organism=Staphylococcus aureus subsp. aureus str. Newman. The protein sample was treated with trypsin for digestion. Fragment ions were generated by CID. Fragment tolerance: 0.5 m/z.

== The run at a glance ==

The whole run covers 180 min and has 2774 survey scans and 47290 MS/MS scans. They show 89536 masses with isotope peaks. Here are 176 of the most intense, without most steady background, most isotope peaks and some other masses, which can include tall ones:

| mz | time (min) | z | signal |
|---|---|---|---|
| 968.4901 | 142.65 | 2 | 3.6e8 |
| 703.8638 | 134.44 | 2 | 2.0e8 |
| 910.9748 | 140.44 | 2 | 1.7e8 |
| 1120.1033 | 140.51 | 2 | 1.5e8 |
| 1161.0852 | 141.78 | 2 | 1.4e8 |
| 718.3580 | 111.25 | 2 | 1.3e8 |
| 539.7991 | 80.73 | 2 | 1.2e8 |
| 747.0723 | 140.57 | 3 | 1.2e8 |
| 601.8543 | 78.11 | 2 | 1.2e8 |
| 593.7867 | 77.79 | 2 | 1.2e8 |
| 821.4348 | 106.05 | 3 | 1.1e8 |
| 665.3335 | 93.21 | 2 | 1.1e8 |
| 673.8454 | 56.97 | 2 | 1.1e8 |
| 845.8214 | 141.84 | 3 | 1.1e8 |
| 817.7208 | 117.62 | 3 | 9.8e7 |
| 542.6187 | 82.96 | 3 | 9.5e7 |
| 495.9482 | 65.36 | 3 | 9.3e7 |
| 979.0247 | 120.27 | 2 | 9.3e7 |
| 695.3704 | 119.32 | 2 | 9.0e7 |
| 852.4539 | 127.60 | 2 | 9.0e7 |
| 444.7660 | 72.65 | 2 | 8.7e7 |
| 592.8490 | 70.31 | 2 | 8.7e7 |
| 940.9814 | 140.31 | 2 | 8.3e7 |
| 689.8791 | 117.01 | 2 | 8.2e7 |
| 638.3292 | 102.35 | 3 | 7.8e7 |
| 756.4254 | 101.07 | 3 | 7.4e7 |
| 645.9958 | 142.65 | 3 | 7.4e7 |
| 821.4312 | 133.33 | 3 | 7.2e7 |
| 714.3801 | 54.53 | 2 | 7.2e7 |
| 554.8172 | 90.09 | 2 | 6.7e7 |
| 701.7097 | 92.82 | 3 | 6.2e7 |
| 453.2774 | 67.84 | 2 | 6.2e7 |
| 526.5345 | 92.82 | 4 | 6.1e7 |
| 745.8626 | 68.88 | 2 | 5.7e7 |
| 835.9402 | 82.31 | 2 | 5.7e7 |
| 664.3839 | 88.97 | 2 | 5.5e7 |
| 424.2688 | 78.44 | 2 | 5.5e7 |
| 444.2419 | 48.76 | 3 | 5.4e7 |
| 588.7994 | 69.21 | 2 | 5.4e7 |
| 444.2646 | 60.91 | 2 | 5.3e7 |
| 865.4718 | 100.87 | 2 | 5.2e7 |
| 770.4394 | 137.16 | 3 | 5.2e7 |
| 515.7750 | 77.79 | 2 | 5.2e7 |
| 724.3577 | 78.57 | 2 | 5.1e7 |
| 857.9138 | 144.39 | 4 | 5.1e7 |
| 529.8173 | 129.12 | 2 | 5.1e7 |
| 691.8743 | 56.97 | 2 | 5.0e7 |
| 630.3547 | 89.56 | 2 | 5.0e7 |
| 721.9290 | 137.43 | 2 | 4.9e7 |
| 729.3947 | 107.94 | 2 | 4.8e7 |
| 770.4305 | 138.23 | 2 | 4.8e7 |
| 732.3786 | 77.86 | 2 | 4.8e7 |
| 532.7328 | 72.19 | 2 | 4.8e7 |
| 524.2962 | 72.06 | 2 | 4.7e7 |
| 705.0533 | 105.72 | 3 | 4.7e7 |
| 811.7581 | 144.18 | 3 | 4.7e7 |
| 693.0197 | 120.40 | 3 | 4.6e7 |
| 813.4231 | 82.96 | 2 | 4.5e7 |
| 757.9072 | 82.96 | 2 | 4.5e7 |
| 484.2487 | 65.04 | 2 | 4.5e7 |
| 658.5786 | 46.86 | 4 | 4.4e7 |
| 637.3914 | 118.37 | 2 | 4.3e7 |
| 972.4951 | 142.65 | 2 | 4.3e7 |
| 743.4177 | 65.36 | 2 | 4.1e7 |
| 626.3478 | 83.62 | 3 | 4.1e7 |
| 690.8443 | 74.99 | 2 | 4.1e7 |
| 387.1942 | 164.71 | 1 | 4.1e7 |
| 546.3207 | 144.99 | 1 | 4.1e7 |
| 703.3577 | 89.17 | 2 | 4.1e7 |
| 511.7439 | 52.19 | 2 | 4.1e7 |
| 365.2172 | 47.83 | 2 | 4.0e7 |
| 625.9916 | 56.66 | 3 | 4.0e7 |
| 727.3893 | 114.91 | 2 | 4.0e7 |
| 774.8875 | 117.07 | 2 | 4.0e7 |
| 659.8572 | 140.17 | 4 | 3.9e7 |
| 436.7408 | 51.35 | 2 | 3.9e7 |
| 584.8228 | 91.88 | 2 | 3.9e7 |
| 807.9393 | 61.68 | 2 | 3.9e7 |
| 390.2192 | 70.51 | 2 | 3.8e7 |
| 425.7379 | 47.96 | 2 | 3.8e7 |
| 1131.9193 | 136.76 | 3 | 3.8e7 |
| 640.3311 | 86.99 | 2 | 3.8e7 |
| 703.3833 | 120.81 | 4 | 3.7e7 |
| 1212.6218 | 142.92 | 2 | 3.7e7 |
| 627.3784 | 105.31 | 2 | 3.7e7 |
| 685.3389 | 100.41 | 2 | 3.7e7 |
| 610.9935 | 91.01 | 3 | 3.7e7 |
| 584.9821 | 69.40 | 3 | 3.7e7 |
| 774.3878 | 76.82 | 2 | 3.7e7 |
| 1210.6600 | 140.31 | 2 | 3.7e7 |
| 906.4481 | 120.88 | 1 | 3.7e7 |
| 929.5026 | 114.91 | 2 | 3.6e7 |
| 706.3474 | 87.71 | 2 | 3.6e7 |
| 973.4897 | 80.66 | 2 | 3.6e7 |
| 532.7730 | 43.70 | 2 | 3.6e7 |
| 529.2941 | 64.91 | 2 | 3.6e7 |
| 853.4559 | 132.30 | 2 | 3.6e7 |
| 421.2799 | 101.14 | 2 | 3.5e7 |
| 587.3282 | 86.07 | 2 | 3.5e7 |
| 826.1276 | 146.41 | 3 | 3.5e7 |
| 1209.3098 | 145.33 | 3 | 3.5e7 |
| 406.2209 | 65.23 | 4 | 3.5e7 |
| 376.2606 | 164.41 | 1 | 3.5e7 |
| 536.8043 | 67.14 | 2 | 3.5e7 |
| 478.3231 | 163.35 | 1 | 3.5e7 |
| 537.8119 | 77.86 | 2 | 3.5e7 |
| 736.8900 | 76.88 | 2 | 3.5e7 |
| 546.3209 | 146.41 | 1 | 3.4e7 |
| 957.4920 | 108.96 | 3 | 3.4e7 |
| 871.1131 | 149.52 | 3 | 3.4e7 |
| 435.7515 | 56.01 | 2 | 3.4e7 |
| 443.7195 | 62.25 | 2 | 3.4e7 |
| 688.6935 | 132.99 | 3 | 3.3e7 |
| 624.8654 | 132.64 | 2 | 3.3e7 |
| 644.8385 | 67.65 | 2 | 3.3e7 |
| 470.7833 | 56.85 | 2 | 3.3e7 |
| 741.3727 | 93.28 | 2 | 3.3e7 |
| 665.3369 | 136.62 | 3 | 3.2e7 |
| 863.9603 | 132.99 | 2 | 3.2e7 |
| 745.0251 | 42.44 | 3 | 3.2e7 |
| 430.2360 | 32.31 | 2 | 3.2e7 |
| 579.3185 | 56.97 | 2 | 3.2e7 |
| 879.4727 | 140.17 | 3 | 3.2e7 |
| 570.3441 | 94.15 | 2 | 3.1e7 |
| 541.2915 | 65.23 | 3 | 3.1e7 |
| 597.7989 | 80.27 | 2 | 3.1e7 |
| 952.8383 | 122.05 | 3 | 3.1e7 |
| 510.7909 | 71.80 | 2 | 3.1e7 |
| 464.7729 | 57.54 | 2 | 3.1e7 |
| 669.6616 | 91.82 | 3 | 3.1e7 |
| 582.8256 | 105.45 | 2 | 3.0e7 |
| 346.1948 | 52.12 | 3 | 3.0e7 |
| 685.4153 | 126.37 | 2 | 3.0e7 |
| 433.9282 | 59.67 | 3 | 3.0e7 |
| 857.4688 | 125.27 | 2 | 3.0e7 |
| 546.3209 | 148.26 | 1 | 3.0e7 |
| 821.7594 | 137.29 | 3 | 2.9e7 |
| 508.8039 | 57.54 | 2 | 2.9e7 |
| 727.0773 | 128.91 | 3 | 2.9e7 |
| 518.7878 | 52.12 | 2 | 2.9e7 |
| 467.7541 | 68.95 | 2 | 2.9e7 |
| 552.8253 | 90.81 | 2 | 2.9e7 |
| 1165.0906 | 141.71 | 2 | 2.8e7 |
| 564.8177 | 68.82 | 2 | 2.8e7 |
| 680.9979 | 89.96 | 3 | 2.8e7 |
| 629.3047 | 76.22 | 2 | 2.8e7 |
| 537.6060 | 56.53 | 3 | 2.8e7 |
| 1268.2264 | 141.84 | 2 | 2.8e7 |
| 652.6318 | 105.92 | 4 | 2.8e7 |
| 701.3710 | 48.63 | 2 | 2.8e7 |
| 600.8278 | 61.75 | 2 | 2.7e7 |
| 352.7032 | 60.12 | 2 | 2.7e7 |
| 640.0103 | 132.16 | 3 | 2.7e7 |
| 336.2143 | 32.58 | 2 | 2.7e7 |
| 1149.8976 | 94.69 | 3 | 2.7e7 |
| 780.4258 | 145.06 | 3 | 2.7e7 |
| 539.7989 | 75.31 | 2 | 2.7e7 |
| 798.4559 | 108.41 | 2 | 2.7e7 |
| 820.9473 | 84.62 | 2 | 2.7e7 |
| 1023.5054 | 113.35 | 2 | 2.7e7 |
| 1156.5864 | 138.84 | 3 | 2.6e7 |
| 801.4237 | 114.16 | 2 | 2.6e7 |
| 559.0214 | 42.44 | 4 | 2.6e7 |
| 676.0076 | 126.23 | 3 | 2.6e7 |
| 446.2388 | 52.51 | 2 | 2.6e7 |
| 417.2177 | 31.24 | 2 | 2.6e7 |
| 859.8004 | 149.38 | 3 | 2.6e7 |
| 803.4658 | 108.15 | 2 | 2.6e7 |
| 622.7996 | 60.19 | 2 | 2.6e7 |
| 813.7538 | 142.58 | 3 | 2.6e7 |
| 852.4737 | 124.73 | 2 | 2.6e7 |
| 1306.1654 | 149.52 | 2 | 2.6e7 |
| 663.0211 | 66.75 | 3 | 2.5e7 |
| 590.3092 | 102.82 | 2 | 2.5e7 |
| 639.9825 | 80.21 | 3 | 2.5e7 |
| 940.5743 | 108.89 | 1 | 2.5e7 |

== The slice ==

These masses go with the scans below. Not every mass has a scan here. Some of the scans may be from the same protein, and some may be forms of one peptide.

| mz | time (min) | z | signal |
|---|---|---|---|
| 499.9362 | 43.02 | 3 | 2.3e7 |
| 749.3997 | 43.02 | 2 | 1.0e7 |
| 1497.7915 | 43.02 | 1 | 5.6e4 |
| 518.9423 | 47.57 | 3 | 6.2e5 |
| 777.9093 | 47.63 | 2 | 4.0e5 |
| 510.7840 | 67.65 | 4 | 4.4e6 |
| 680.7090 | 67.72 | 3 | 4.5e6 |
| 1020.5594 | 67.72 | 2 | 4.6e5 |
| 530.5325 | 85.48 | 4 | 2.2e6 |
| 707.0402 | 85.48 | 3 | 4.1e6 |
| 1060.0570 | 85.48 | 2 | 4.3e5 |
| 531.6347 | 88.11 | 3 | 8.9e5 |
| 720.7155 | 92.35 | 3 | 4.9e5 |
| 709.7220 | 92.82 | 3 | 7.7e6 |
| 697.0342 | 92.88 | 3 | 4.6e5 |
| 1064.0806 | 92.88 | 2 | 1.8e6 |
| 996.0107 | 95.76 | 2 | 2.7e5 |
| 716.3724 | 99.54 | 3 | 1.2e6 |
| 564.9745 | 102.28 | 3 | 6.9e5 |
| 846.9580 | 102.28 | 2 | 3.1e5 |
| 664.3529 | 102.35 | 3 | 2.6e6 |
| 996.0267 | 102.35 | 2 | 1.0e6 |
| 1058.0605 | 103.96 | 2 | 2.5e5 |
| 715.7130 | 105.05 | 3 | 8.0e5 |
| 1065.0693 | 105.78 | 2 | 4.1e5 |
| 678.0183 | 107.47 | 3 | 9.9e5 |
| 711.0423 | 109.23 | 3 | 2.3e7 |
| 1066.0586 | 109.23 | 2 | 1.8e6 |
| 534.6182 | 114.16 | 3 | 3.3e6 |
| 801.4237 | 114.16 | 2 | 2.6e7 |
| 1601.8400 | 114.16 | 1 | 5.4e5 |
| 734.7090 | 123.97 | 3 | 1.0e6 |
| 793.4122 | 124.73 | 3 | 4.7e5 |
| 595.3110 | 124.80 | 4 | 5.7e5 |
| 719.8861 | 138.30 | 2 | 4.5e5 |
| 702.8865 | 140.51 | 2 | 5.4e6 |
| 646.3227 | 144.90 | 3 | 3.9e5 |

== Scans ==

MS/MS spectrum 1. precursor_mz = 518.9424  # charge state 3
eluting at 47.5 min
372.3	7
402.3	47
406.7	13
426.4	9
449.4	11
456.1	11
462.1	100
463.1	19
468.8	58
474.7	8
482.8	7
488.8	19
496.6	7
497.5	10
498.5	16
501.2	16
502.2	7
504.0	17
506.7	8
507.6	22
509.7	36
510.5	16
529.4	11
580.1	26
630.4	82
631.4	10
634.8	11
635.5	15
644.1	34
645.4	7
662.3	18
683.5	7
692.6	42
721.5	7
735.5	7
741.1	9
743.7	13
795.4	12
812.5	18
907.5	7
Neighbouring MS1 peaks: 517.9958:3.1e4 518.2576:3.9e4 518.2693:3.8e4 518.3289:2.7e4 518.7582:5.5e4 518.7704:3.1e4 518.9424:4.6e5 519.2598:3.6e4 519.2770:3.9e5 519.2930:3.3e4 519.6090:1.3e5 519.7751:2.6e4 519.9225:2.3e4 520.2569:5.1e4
Putative peptide: [+57.0215]-NPQTGKEIDIPASK
Reliability: good, 85%
Runners-up: other (speculative, 15%)
From: DNA-binding protein HU (hup, Q99U17)
Fragment matches: 402.3 y4, 630.4 y6, 743.7 y7, 372.3 y7++, 501.2 y9++, 529.4 y10++, 580.1 y11++, 644.1 y12++, 692.6 y13++, 462.1 y13+++, 683.5 b6, 812.5 b7, 406.7 b7++, 497.5 y5-H2O, 795.4 b7-NH3, 907.5 b8-H2O, 631.4 y6 13C

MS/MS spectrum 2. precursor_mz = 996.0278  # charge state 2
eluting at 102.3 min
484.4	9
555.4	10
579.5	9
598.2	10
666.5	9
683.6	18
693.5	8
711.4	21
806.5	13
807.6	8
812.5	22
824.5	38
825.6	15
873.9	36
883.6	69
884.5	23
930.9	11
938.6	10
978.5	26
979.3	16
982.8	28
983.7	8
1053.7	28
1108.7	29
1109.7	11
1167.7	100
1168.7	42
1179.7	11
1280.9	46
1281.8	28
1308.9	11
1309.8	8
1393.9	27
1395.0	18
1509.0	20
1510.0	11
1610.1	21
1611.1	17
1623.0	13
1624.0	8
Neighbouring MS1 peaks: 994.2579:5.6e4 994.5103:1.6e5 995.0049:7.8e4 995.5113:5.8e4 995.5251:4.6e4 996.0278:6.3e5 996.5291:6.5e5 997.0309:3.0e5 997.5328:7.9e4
Putative peptide: MNK[+8.0142]TDLINAVAEQADLTK[+8.0142]
Reliability: firm, 99%
Runners-up: nothing close
From: DNA-binding protein HU (hup, Q99U17)
Fragment matches: 484.4 y4, 555.4 y5, 683.6 y6, 812.5 y7, 883.6 y8, 982.8 y9, 1053.7 y10, 1167.7 y11, 1280.9 y12, 1393.9 y13, 1509.0 y14, 1610.1 y15, 873.9 y16++, 930.9 y17++, 598.2 b5, 711.4 b6, 824.5 b7, 938.6 b8, 1108.7 b10, 1179.7 b11, 1308.9 b12, 1623.0 b15, 666.5 y6-NH3, 693.5 b6-H2O, 806.5 b7-H2O, 825.6 b7 13C, 884.5 y8 13C, 983.7 y9 13C, 1109.7 b10 13C, 1168.7 y11 13C, 1281.8 y12 13C, 1309.8 b12 13C, 1395.0 y13 13C, 1510.0 y14 13C, 1611.1 y15 13C, 1624.0 b15 13C

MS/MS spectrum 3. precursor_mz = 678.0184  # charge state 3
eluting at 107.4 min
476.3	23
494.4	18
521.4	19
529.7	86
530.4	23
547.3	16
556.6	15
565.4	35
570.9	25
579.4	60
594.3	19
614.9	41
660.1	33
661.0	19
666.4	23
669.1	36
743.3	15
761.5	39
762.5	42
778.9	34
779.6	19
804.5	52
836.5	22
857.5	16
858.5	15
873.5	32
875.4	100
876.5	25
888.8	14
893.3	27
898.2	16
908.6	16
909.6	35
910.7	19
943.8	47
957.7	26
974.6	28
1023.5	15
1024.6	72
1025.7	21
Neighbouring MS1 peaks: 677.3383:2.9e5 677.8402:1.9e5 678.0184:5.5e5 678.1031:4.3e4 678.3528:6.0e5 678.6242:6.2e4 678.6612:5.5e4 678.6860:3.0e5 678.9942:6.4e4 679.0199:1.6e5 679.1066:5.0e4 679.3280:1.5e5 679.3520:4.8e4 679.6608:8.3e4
Putative peptide: [+57.0215]-MNKTDLINAVAEQADLTK
Reliability: tentative, 60%
Runners-up: MNKTD[+57.0215]LINAVAEQADLTK (speculative, 10%); other (speculative, 30%)
From: DNA-binding protein HU (hup, Q99U17), if the peptide is right
Fragment matches for the leading candidate: 476.3 y4, 547.3 y5, 804.5 y7, 875.4 y8, 974.6 y9, 873.5 b7, 494.4 b8++, 529.7 b9++, 579.4 b10++, 614.9 b11++, 778.9 b14++, 836.5 b15++, 893.3 b16++, 943.8 b17++, 876.5 y8 13C

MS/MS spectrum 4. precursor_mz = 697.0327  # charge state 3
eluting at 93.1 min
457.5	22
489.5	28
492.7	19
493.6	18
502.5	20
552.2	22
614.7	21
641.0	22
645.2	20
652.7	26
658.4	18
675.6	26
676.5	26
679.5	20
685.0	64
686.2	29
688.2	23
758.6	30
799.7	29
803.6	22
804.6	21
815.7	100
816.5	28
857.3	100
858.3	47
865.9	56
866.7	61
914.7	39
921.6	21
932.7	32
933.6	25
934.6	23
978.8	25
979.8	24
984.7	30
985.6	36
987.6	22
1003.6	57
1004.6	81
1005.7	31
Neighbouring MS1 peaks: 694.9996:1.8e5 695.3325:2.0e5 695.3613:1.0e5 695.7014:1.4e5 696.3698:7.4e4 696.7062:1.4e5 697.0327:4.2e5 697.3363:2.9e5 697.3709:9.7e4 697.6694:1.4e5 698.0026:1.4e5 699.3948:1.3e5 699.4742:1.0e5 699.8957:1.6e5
Putative peptide: MNKTDLVNAVAEQADLTKK
Reliability: good, 90%
Runners-up: nothing close
From: a variant or close relative of DNA-binding protein HU (hup, Q99U17)
Fragment matches: 489.5 y4, 675.6 y6, 803.6 y7, 932.7 y8, 1003.6 y9, 502.5 y9++, 552.2 y10++, 987.6 b9, 857.3 b16++, 658.4 y6-NH3

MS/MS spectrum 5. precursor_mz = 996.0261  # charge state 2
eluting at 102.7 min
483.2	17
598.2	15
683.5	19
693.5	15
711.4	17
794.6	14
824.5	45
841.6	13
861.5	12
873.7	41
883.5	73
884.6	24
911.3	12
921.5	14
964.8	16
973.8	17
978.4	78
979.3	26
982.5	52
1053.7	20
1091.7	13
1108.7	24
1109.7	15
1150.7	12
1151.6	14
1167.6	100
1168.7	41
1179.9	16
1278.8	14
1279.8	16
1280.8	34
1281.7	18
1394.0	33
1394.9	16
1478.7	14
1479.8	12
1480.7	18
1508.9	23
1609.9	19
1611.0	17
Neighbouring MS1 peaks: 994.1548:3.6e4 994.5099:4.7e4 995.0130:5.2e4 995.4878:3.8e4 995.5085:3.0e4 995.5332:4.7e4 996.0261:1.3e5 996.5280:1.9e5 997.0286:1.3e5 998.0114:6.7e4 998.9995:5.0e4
Same precursor as scan 2 and at about the same time. Recurring here: that scan's y9, y10, y11, y12, y13, y14, y15 and y16++.
Putative peptide: MNK[+8.0142]TDLINAVAEQADLTK[+8.0142]
Reliability: firm, 99%
Runners-up: nothing close
From: DNA-binding protein HU (hup, Q99U17)
Fragment matches: 683.5 y6, 883.5 y8, 982.5 y9, 1053.7 y10, 1167.6 y11, 1280.8 y12, 1394.0 y13, 1508.9 y14, 1609.9 y15, 873.7 y16++, 483.2 b4, 598.2 b5, 711.4 b6, 824.5 b7, 1108.7 b10, 1179.9 b11, 794.6 y7-H2O, 1150.7 y11-NH3, 693.5 b6-H2O, 921.5 b8-NH3, 1091.7 b10-NH3, 884.6 y8 13C, 1109.7 b10 13C, 1168.7 y11 13C, 1281.7 y12 13C, 1394.9 y13 13C, 1611.0 y15 13C

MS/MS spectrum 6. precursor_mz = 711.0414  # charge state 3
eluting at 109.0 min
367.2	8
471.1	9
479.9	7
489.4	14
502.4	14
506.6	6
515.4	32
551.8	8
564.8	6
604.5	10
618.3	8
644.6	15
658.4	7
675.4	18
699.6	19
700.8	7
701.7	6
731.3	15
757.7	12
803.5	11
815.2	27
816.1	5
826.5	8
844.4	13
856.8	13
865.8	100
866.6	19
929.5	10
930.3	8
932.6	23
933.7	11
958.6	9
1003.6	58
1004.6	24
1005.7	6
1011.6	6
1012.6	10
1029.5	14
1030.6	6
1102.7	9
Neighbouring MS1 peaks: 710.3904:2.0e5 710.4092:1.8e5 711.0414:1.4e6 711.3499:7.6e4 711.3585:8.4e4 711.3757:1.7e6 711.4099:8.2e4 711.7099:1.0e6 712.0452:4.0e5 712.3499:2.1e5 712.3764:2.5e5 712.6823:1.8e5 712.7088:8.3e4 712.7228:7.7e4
Against scan 4, the neutral mass is about 42.03 Da heavier. Shared peaks include that scan's y4, y6, y7, y8, y9, y9++ and y10++. Shifted by that mass: scan 4's b9 to 1029.5.
Putative peptide: [+42.0106]-MNKTDLVNAVAEQADLTKK
Reliability: firm, 98%
Runners-up: nothing close
From: a variant or close relative of DNA-binding protein HU (hup, Q99U17)
Fragment matches: 489.4 y4, 604.5 y5, 675.4 y6, 803.5 y7, 932.6 y8, 1003.6 y9, 502.4 y9++, 1102.7 y10, 551.8 y10++, 644.6 y12++, 844.4 b7, 958.6 b8, 479.9 b8++, 1029.5 b9, 515.4 b9++, 564.8 b10++, 658.4 y6-NH3, 826.5 b7-H2O, 1011.6 b9-H2O, 1012.6 b9-NH3, 933.7 y8 13C, 1004.6 y9 13C, 1030.6 b9 13C

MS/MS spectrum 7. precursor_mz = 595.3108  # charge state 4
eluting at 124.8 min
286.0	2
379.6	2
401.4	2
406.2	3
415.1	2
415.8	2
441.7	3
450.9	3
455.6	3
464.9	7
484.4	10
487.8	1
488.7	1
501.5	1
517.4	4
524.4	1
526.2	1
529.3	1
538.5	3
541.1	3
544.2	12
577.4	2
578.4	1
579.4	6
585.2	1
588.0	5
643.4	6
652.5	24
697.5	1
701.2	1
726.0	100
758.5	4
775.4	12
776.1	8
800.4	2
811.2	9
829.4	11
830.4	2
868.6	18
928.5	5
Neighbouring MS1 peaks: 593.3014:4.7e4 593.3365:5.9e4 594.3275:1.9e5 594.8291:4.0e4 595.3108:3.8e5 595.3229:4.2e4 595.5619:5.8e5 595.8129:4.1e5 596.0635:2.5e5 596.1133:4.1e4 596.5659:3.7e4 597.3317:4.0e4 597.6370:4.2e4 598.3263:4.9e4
Putative peptide: KEAGSAVDAVFESIQNSLAKGEK
Reliability: good, 90%
Runners-up: nothing close
From: DNA-binding protein HU (hup, Q99U17)
Fragment matches: 588.0 y11++, 652.5 y12++, 726.0 y13++, 484.4 y13+++, 775.4 y14++, 811.2 y15++, 868.6 y16++, 544.2 b6, 643.4 b7, 758.5 b8, 379.6 b8++, 829.4 b9, 928.5 b10, 464.9 b10++, 538.5 b11++, 830.4 b9 13C

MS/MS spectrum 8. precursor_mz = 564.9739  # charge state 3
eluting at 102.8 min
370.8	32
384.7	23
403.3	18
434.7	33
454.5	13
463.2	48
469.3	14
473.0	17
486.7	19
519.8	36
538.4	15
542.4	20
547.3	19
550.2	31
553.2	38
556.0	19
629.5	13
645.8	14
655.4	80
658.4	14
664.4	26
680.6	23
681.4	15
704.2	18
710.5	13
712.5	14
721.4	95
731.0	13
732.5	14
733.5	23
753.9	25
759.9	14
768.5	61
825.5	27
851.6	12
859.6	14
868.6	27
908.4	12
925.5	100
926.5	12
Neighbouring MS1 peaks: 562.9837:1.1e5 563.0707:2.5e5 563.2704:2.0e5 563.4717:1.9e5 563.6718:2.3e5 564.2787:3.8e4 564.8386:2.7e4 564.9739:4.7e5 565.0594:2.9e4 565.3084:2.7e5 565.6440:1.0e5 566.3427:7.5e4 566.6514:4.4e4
Putative peptide: GEKVQLIGFGNFEVR
Reliability: firm, 99%
Runners-up: nothing close
From: DNA-binding protein HU (hup, Q99U17)
Fragment matches: 403.3 y3, 550.2 y4, 664.4 y5, 721.4 y6, 868.6 y7, 434.7 y7++, 925.5 y8, 463.2 y8++, 519.8 y9++, 753.9 y13++, 542.4 b5, 655.4 b6, 768.5 b7, 384.7 b7++, 825.5 b8, 486.7 b9++, 710.5 b13++, 759.9 b14++, 908.4 y8-NH3, 926.5 y8 13C

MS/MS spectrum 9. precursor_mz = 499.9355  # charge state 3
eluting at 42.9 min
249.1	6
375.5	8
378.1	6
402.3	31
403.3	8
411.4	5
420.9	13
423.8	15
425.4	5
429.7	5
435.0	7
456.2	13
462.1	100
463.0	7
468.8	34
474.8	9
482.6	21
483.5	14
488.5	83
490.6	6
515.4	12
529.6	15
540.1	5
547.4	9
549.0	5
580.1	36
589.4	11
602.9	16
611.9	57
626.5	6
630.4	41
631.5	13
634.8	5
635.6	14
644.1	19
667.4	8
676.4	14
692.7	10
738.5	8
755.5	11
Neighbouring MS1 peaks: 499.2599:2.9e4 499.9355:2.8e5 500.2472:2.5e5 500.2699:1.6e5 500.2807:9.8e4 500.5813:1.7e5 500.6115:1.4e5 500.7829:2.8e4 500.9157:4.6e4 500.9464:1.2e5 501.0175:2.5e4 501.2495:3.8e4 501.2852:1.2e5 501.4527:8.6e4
Compared with scan 1, this peptide measures about 57.02 Da lighter. Recurring here: scan 1's y4, y6, y10++, y11++, y12++, y13++ and y13+++. Moved by the same mass: that scan's b6 to 626.5, b7 to 755.5.
Putative peptide: NPQTGKEIDIPASK
Reliability: firm, 99%
Runners-up: nothing close
From: DNA-binding protein HU (hup, Q99U17)
Fragment matches: 402.3 y4, 515.4 y5, 630.4 y6, 529.6 y10++, 580.1 y11++, 644.1 y12++, 692.7 y13++, 462.1 y13+++, 626.5 b6, 755.5 b7, 435.0 b8++, 549.0 b10++, 676.4 b13++, 738.5 b7-NH3, 667.4 b13-H2O++, 403.3 y4 13C, 631.5 y6 13C

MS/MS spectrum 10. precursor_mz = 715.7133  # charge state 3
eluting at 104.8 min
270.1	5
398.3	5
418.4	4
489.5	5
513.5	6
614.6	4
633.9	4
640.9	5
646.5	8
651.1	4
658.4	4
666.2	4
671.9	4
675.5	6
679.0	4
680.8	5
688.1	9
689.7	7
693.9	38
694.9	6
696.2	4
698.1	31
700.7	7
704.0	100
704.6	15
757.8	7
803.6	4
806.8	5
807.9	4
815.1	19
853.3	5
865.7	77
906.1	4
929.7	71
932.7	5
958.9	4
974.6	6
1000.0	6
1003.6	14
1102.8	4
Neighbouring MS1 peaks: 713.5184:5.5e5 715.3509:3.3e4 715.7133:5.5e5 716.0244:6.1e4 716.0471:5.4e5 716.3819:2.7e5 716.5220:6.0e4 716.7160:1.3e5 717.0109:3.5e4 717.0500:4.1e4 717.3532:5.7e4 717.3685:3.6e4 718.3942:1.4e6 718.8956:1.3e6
Putative peptide: [+42.0106]-MNKTDLINAVAEQADLTKK
Reliability: firm, 99%
Runners-up: nothing close
From: DNA-binding protein HU (hup, Q99U17)
Fragment matches: 489.5 y4, 675.5 y6, 803.6 y7, 932.7 y8, 1003.6 y9, 1102.8 y10, 757.8 y14++, 815.1 y15++, 865.7 y16++, 929.7 y17++, 671.9 b12++, 1000.0 b18++, 398.3 b3-H2O

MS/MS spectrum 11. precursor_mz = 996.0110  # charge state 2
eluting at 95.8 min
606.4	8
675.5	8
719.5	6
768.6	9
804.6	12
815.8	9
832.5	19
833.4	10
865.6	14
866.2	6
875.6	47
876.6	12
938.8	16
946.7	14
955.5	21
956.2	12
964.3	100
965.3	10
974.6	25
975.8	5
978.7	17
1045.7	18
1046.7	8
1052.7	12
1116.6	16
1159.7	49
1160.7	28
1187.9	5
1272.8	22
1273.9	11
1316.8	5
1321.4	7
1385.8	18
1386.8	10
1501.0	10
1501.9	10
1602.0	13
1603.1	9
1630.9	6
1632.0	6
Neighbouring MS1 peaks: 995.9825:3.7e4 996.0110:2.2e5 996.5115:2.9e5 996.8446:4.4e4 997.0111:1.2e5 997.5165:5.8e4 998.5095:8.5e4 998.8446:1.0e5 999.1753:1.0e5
Putative peptide: M[+15.9949]NKTDLINAVAEQADLTK
Reliability: firm, 99%
Runners-up: nothing close
From: DNA-binding protein HU (hup, Q99U17)
Fragment matches: 675.5 y6, 804.6 y7, 875.6 y8, 974.6 y9, 1045.7 y10, 1159.7 y11, 1272.8 y12, 1385.8 y13, 1501.0 y14, 1602.0 y15, 865.6 y16++, 606.4 b5, 719.5 b6, 832.5 b7, 946.7 b8, 1116.6 b10, 1187.9 b11, 1316.8 b12, 1630.9 b15, 833.4 b7 13C, 876.6 y8 13C, 1046.7 y10 13C, 1160.7 y11 13C, 1273.9 y12 13C, 1386.8 y13 13C, 1501.9 y14 13C, 1603.1 y15 13C, 1632.0 b15 13C

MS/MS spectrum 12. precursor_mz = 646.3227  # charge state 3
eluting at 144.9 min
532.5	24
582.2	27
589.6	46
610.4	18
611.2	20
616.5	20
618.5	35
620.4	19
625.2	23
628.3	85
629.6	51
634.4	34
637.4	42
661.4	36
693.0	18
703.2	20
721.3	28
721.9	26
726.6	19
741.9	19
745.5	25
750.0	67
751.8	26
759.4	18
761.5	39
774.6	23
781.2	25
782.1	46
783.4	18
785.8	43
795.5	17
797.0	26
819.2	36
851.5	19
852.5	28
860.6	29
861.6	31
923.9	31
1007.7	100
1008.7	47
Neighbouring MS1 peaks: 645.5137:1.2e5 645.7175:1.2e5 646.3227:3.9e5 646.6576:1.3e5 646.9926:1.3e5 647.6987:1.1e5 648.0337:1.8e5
Putative peptide: EAGSAVDAVFESIQ[+0.9840]NSLAK
Reliability: tentative, 60%
Runners-up: EAGSAVDAVFESIQN[+0.9840]SLAK (speculative, 25%); other (speculative, 15%)
From: DNA-binding protein HU (hup, Q99U17)
Fragment matches for the leading candidate: 532.5 y5, 661.4 y6, 774.6 y7, 861.6 y8, 761.5 y14++, 797.0 y15++, 582.2 b12++, 851.5 b17-H2O++

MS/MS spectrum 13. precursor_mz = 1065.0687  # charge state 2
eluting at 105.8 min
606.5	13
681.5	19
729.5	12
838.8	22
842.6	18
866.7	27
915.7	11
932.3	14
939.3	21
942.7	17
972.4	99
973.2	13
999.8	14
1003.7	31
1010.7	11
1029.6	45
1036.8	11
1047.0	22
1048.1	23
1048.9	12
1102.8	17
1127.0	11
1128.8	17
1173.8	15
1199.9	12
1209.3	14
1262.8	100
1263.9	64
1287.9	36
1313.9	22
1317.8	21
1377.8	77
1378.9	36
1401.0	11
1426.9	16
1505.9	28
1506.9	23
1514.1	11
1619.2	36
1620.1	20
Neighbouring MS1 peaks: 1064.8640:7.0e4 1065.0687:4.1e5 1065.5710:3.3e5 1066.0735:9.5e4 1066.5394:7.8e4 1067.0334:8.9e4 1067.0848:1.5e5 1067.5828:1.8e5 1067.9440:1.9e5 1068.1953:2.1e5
Putative peptide: unidentified

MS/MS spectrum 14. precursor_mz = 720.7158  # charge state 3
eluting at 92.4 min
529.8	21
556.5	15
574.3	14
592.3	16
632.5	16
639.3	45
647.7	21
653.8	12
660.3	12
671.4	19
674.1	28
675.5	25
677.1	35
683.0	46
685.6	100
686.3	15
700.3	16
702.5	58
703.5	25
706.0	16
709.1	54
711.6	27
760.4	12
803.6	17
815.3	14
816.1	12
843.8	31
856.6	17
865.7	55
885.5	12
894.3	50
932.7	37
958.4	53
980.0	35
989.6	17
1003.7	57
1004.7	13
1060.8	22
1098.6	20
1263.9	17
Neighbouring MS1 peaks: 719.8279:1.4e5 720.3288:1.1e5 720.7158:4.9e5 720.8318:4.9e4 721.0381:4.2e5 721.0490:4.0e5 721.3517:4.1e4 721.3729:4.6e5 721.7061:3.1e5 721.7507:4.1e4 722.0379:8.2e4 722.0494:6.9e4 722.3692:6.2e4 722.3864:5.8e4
Putative peptide: none found

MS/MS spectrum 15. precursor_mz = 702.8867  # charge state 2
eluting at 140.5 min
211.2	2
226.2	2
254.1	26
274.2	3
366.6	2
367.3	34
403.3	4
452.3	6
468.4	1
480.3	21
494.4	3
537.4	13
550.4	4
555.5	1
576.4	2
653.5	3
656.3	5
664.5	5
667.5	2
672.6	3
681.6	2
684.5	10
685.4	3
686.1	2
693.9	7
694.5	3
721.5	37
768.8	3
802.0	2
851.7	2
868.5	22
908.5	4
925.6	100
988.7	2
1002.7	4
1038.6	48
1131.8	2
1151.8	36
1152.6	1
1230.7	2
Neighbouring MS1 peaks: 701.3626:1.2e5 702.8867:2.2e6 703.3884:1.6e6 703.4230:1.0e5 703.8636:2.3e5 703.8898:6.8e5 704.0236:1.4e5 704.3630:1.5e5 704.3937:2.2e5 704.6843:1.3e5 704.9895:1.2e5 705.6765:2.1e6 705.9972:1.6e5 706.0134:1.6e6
Compared with scan 8, the neutral mass is about 288.14 Da lighter. The peaks in common include that scan's y3, y4, y5, y6, y7 and y8. Moved by the same mass: scan 8's b5 to 254.1 (b2 here), b6 to 367.3 (b3 here), b7 to 480.3 (b4 here), b8 to 537.4 (b5 here).
Putative peptide: [+26.0157]-VQLIGFGNFEVR
Reliability: fair, 70%
Runners-up: other (speculative, 30%)
From: DNA-binding protein HU (hup, Q99U17), if the peptide is right
Fragment matches: 274.2 y2, 403.3 y3, 550.4 y4, 664.5 y5, 721.5 y6, 868.5 y7, 925.6 y8, 1038.6 y9, 1151.8 y10, 254.1 b2, 367.3 b3, 480.3 b4, 537.4 b5, 684.5 b6, 1002.7 b9, 1230.7 b11, 908.5 y8-NH3, 667.5 b6-NH3, 226.2 a2, 452.3 a4, 693.9 parent-H2O++, 685.4 b6 13C, 1152.6 y10 13C

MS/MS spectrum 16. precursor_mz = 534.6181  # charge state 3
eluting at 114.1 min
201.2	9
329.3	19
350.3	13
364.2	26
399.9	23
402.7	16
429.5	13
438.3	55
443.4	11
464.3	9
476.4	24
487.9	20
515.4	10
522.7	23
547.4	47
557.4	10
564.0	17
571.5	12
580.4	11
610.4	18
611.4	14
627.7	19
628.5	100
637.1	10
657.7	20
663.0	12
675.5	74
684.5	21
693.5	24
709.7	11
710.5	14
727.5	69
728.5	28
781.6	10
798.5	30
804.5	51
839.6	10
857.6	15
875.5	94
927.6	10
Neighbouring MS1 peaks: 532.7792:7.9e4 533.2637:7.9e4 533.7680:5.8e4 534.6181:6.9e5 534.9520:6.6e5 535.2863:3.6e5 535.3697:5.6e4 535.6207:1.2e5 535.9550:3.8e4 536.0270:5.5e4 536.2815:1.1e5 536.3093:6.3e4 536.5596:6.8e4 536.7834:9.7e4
Against scan 11, the neutral mass is about 389.17 Da lighter. Recurring here: that scan's y6, y7 and y8. Shifted by that mass: that scan's b7 to 443.4 (b4 here), b8 to 557.4 (b5 here), b10 to 727.5 (b7 here), b11 to 798.5 (b8 here), b12 to 927.6 (b9 here).
Putative peptide: TDLINAVAEQADLTK
Reliability: firm, 99%
Runners-up: nothing close
From: DNA-binding protein HU (hup, Q99U17)
Fragment matches: 476.4 y4, 547.4 y5, 675.5 y6, 804.5 y7, 402.7 y7++, 875.5 y8, 438.3 y8++, 487.9 y9++, 580.4 y11++, 637.1 y12++, 693.5 y13++, 443.4 b4, 557.4 b5, 628.5 b6, 727.5 b7, 364.2 b7++, 798.5 b8, 399.9 b8++, 927.6 b9, 464.3 b9++, 564.0 b11++, 429.5 y8-H2O++, 571.5 y11-H2O++, 610.4 b6-H2O

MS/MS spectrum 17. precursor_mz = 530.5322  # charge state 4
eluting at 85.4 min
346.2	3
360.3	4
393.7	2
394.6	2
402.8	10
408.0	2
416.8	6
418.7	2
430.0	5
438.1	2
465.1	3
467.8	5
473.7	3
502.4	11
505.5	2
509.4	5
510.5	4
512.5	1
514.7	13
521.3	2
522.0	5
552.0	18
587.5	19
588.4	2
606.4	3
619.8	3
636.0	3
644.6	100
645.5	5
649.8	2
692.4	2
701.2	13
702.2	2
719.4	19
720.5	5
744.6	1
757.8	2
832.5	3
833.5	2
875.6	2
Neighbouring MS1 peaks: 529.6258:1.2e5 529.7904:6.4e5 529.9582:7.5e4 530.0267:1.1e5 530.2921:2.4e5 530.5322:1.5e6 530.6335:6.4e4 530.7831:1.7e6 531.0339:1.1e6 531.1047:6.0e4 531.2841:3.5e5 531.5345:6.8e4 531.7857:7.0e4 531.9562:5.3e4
Relative to scan 11, the neutral mass is about 128.09 Da heavier. Recurring here: that scan's b5, b6 and b7.
Putative peptide: M[+15.9949]NKTDLINAVAEQADLTKK
Reliability: good, 90%
Runners-up: nothing close
From: DNA-binding protein HU (hup, Q99U17)
Fragment matches: 502.4 y9++, 552.0 y10++, 587.5 y11++, 644.6 y12++, 701.2 y13++, 606.4 b5, 719.4 b6, 360.3 b6++, 832.5 b7, 416.8 b7++, 509.4 b9++, 720.5 b6 13C, 833.5 b7 13C

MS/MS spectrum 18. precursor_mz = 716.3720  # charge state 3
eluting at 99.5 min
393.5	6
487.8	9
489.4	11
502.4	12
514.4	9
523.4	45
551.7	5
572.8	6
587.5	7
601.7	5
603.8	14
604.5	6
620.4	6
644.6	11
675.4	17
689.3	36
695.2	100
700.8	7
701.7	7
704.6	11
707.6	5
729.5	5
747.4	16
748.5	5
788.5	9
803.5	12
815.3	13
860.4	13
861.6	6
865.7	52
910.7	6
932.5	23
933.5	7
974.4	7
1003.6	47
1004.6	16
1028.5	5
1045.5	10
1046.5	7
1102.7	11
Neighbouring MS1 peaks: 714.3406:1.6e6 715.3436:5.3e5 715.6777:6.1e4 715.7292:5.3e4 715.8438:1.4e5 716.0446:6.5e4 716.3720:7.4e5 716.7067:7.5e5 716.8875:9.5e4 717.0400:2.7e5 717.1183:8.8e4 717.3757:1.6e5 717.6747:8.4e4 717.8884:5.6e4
Compared with scan 6, this peptide measures about 15.99 Da heavier. The peaks in common include scan 6's y6, y7, y8, y9, y9++, y10, y10++ and y12++. Moved by the same mass, divided by the ion's charge: that scan's b7 to 860.4, b8 to 974.4, b8++ to 487.8, b9 to 1045.5, b9++ to 523.4.
Putative peptide: [+42.0106]-M[+15.9949]NKTDLVNAVAEQADLTKK
Reliability: firm, 98%
Runners-up: nothing close
From: a variant or close relative of DNA-binding protein HU (hup, Q99U17)
Fragment matches: 489.4 y4, 604.5 y5, 675.4 y6, 803.5 y7, 932.5 y8, 1003.6 y9, 502.4 y9++, 1102.7 y10, 551.7 y10++, 644.6 y12++, 860.4 b7, 974.4 b8, 487.8 b8++, 1045.5 b9, 523.4 b9++, 1028.5 b9-NH3, 514.4 b9-H2O++, 861.6 b7 13C, 933.5 y8 13C, 1004.6 y9 13C, 1046.5 b9 13C

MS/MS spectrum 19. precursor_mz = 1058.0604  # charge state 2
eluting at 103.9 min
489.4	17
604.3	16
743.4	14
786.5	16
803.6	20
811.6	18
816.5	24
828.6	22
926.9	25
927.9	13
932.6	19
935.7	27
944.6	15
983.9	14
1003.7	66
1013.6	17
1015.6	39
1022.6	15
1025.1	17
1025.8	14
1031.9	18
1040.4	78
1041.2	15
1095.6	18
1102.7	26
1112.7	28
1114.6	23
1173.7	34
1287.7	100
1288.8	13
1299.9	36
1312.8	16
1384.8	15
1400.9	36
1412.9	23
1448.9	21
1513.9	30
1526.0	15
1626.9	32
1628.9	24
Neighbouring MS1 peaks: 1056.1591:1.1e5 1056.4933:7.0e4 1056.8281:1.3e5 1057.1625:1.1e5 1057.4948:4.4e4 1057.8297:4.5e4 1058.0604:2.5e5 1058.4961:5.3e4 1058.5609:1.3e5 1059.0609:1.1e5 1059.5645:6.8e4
Putative peptide: no peptide assigned

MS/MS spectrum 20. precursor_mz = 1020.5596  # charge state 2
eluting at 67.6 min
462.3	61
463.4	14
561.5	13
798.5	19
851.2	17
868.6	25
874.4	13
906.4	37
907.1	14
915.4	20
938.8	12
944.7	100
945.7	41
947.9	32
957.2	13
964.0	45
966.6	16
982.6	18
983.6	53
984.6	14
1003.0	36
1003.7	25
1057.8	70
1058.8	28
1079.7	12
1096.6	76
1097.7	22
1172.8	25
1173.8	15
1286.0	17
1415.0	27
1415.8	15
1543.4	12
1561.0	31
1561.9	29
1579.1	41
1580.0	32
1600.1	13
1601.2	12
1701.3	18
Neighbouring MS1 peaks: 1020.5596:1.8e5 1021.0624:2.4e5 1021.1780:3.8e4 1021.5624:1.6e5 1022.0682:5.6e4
Against scan 9, the neutral mass is about 542.32 Da heavier. Shifted by that mass, divided by the ion's charge: scan 9's b13++ to 947.9 (b18++ here), y4 to 944.7 (y9 here), y5 to 1057.8 (y10 here), y6 to 1172.8 (y11 here), y11++ to 851.2 (y16++ here).
Putative peptide: NPQTGKEIDIPASKVPAFK
Reliability: firm, 99%
Runners-up: nothing close
From: DNA-binding protein HU (hup, Q99U17)
Fragment matches: 462.3 y4, 561.5 y5, 944.7 y9, 1057.8 y10, 1172.8 y11, 1286.0 y12, 1415.0 y13, 1600.1 y15, 1701.3 y16, 851.2 y16++, 915.4 y17++, 964.0 y18++, 868.6 b8, 983.6 b9, 1096.6 b10, 1579.1 b15, 874.4 b17++, 947.9 b18++, 966.6 b9-NH3, 1079.7 b10-NH3, 1561.0 b15-H2O, 463.4 y4 13C, 945.7 y9 13C, 984.6 b9 13C, 1058.8 y10 13C, 1097.7 b10 13C, 1173.8 y11 13C, 1415.8 y13 13C, 1580.0 b15 13C, 1601.2 y15 13C

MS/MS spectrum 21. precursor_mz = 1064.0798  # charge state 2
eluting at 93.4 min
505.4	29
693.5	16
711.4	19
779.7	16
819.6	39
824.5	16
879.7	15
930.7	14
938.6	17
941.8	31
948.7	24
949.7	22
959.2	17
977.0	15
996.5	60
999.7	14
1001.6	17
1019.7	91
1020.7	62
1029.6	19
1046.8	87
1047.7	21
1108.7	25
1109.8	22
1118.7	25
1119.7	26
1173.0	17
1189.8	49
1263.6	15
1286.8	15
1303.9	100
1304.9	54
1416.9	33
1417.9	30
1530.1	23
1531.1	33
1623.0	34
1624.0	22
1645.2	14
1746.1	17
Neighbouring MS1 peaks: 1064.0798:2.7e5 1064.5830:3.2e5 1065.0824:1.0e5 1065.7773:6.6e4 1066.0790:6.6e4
Relative to scan 2, this peptide measures about 136.10 Da heavier. The peaks in common include scan 2's b6, b7, b8, b10 and b15. Moved by the same mass: that scan's y6 to 819.6 (y7 here), y7 to 948.7 (y8 here), y8 to 1019.7 (y9 here), y9 to 1118.7 (y10 here), y10 to 1189.8 (y11 here).
Putative peptide: MNK[+8.0142]TDLINAVAEQADLTK[+8.0142]K[+8.0142]
Reliability: firm, 99%
Runners-up: nothing close
From: DNA-binding protein HU (hup, Q99U17)
Fragment matches: 505.4 y4, 819.6 y7, 948.7 y8, 1019.7 y9, 1118.7 y10, 1189.8 y11, 1303.9 y12, 1416.9 y13, 1530.1 y14, 1645.2 y15, 1746.1 y16, 941.8 y17++, 711.4 b6, 824.5 b7, 938.6 b8, 1108.7 b10, 1623.0 b15, 930.7 y8-H2O, 1001.6 y9-H2O, 1286.8 y12-NH3, 693.5 b6-H2O, 1020.7 y9 13C, 1109.8 b10 13C, 1304.9 y12 13C, 1417.9 y13 13C, 1624.0 b15 13C

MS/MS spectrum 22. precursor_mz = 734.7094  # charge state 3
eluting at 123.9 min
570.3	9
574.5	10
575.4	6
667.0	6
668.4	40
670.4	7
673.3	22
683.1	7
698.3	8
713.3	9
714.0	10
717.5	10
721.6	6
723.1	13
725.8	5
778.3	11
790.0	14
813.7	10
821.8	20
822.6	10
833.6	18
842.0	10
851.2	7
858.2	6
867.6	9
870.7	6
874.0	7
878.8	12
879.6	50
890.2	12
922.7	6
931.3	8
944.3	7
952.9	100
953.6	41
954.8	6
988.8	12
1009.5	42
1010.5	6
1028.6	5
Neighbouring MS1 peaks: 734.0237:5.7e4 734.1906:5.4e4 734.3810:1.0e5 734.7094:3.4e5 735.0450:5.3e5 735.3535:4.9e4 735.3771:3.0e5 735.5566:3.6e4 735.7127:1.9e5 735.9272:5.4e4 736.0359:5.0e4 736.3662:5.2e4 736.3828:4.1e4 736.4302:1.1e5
Putative peptide: unassigned

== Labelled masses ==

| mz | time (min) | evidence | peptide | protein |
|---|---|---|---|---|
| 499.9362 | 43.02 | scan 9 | NPQTGKEIDIPASK | hup |
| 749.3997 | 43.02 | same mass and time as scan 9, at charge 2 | NPQTGKEIDIPASK | hup |
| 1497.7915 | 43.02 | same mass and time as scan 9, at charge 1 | NPQTGKEIDIPASK | hup |
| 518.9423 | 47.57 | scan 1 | [+57.0215]-NPQTGKEIDIPASK | hup |
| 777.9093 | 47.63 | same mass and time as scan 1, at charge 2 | [+57.0215]-NPQTGKEIDIPASK | hup |
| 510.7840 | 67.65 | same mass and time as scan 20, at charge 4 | NPQTGKEIDIPASKVPAFK | hup |
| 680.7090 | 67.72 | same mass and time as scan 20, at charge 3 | NPQTGKEIDIPASKVPAFK | hup |
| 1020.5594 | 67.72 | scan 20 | NPQTGKEIDIPASKVPAFK | hup |
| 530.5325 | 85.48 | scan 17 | M[+15.9949]NKTDLINAVAEQADLTKK | hup |
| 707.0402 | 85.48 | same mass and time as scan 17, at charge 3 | M[+15.9949]NKTDLINAVAEQADLTKK | hup |
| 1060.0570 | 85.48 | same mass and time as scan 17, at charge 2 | M[+15.9949]NKTDLINAVAEQADLTKK | hup |
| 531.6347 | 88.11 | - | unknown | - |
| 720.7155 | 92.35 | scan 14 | unknown | - |
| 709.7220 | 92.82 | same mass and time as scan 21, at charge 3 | MNK[+8.0142]TDLINAVAEQADLTK[+8.0142]K[+8.0142] | hup |
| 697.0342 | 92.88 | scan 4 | MNKTDLVNAVAEQADLTKK | a variant or close relative of hup |
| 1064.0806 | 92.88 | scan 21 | MNK[+8.0142]TDLINAVAEQADLTK[+8.0142]K[+8.0142] | hup |
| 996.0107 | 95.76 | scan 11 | M[+15.9949]NKTDLINAVAEQADLTK | hup |
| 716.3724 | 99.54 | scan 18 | [+42.0106]-M[+15.9949]NKTDLVNAVAEQADLTKK | a variant or close relative of hup |
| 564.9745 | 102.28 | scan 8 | GEKVQLIGFGNFEVR | hup |
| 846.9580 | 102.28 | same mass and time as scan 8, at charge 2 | GEKVQLIGFGNFEVR | hup |
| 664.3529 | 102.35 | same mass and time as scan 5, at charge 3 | MNK[+8.0142]TDLINAVAEQADLTK[+8.0142] | hup |
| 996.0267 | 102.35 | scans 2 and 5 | MNK[+8.0142]TDLINAVAEQADLTK[+8.0142] | hup |
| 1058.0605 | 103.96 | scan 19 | unknown | - |
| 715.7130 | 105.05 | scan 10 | [+42.0106]-MNKTDLINAVAEQADLTKK | hup |
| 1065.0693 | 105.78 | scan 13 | unknown | - |
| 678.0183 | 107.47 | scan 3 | [+57.0215]-MNKTDLINAVAEQADLTK (uncertain) | hup, if the peptide is right |
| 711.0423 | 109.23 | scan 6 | [+42.0106]-MNKTDLVNAVAEQADLTKK | a variant or close relative of hup |
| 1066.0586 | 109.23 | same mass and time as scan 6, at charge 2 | [+42.0106]-MNKTDLVNAVAEQADLTKK | a variant or close relative of hup |
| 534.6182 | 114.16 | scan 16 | TDLINAVAEQADLTK | hup |
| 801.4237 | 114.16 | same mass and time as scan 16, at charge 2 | TDLINAVAEQADLTK | hup |
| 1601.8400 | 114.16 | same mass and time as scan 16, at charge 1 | TDLINAVAEQADLTK | hup |
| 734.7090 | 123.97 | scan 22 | unknown | - |
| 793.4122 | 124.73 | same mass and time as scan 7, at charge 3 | KEAGSAVDAVFESIQNSLAKGEK | hup |
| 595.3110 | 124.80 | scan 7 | KEAGSAVDAVFESIQNSLAKGEK | hup |
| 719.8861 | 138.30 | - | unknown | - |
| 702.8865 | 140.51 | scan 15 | [+26.0157]-VQLIGFGNFEVR (uncertain) | hup, if the peptide is right |
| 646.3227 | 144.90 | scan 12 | EAGSAVDAVFESIQ[+0.9840]NSLAK (site uncertain) | hup |

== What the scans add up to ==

- Scans 1, 2, 4, 5, 6, 7, 8, 9, 10, 11, 12, 16, 17, 18, 20 and 21: 9 peptides of DNA-binding protein HU (hup, Q99U17) or of its close relatives. Scans 3 and 15 may belong here too.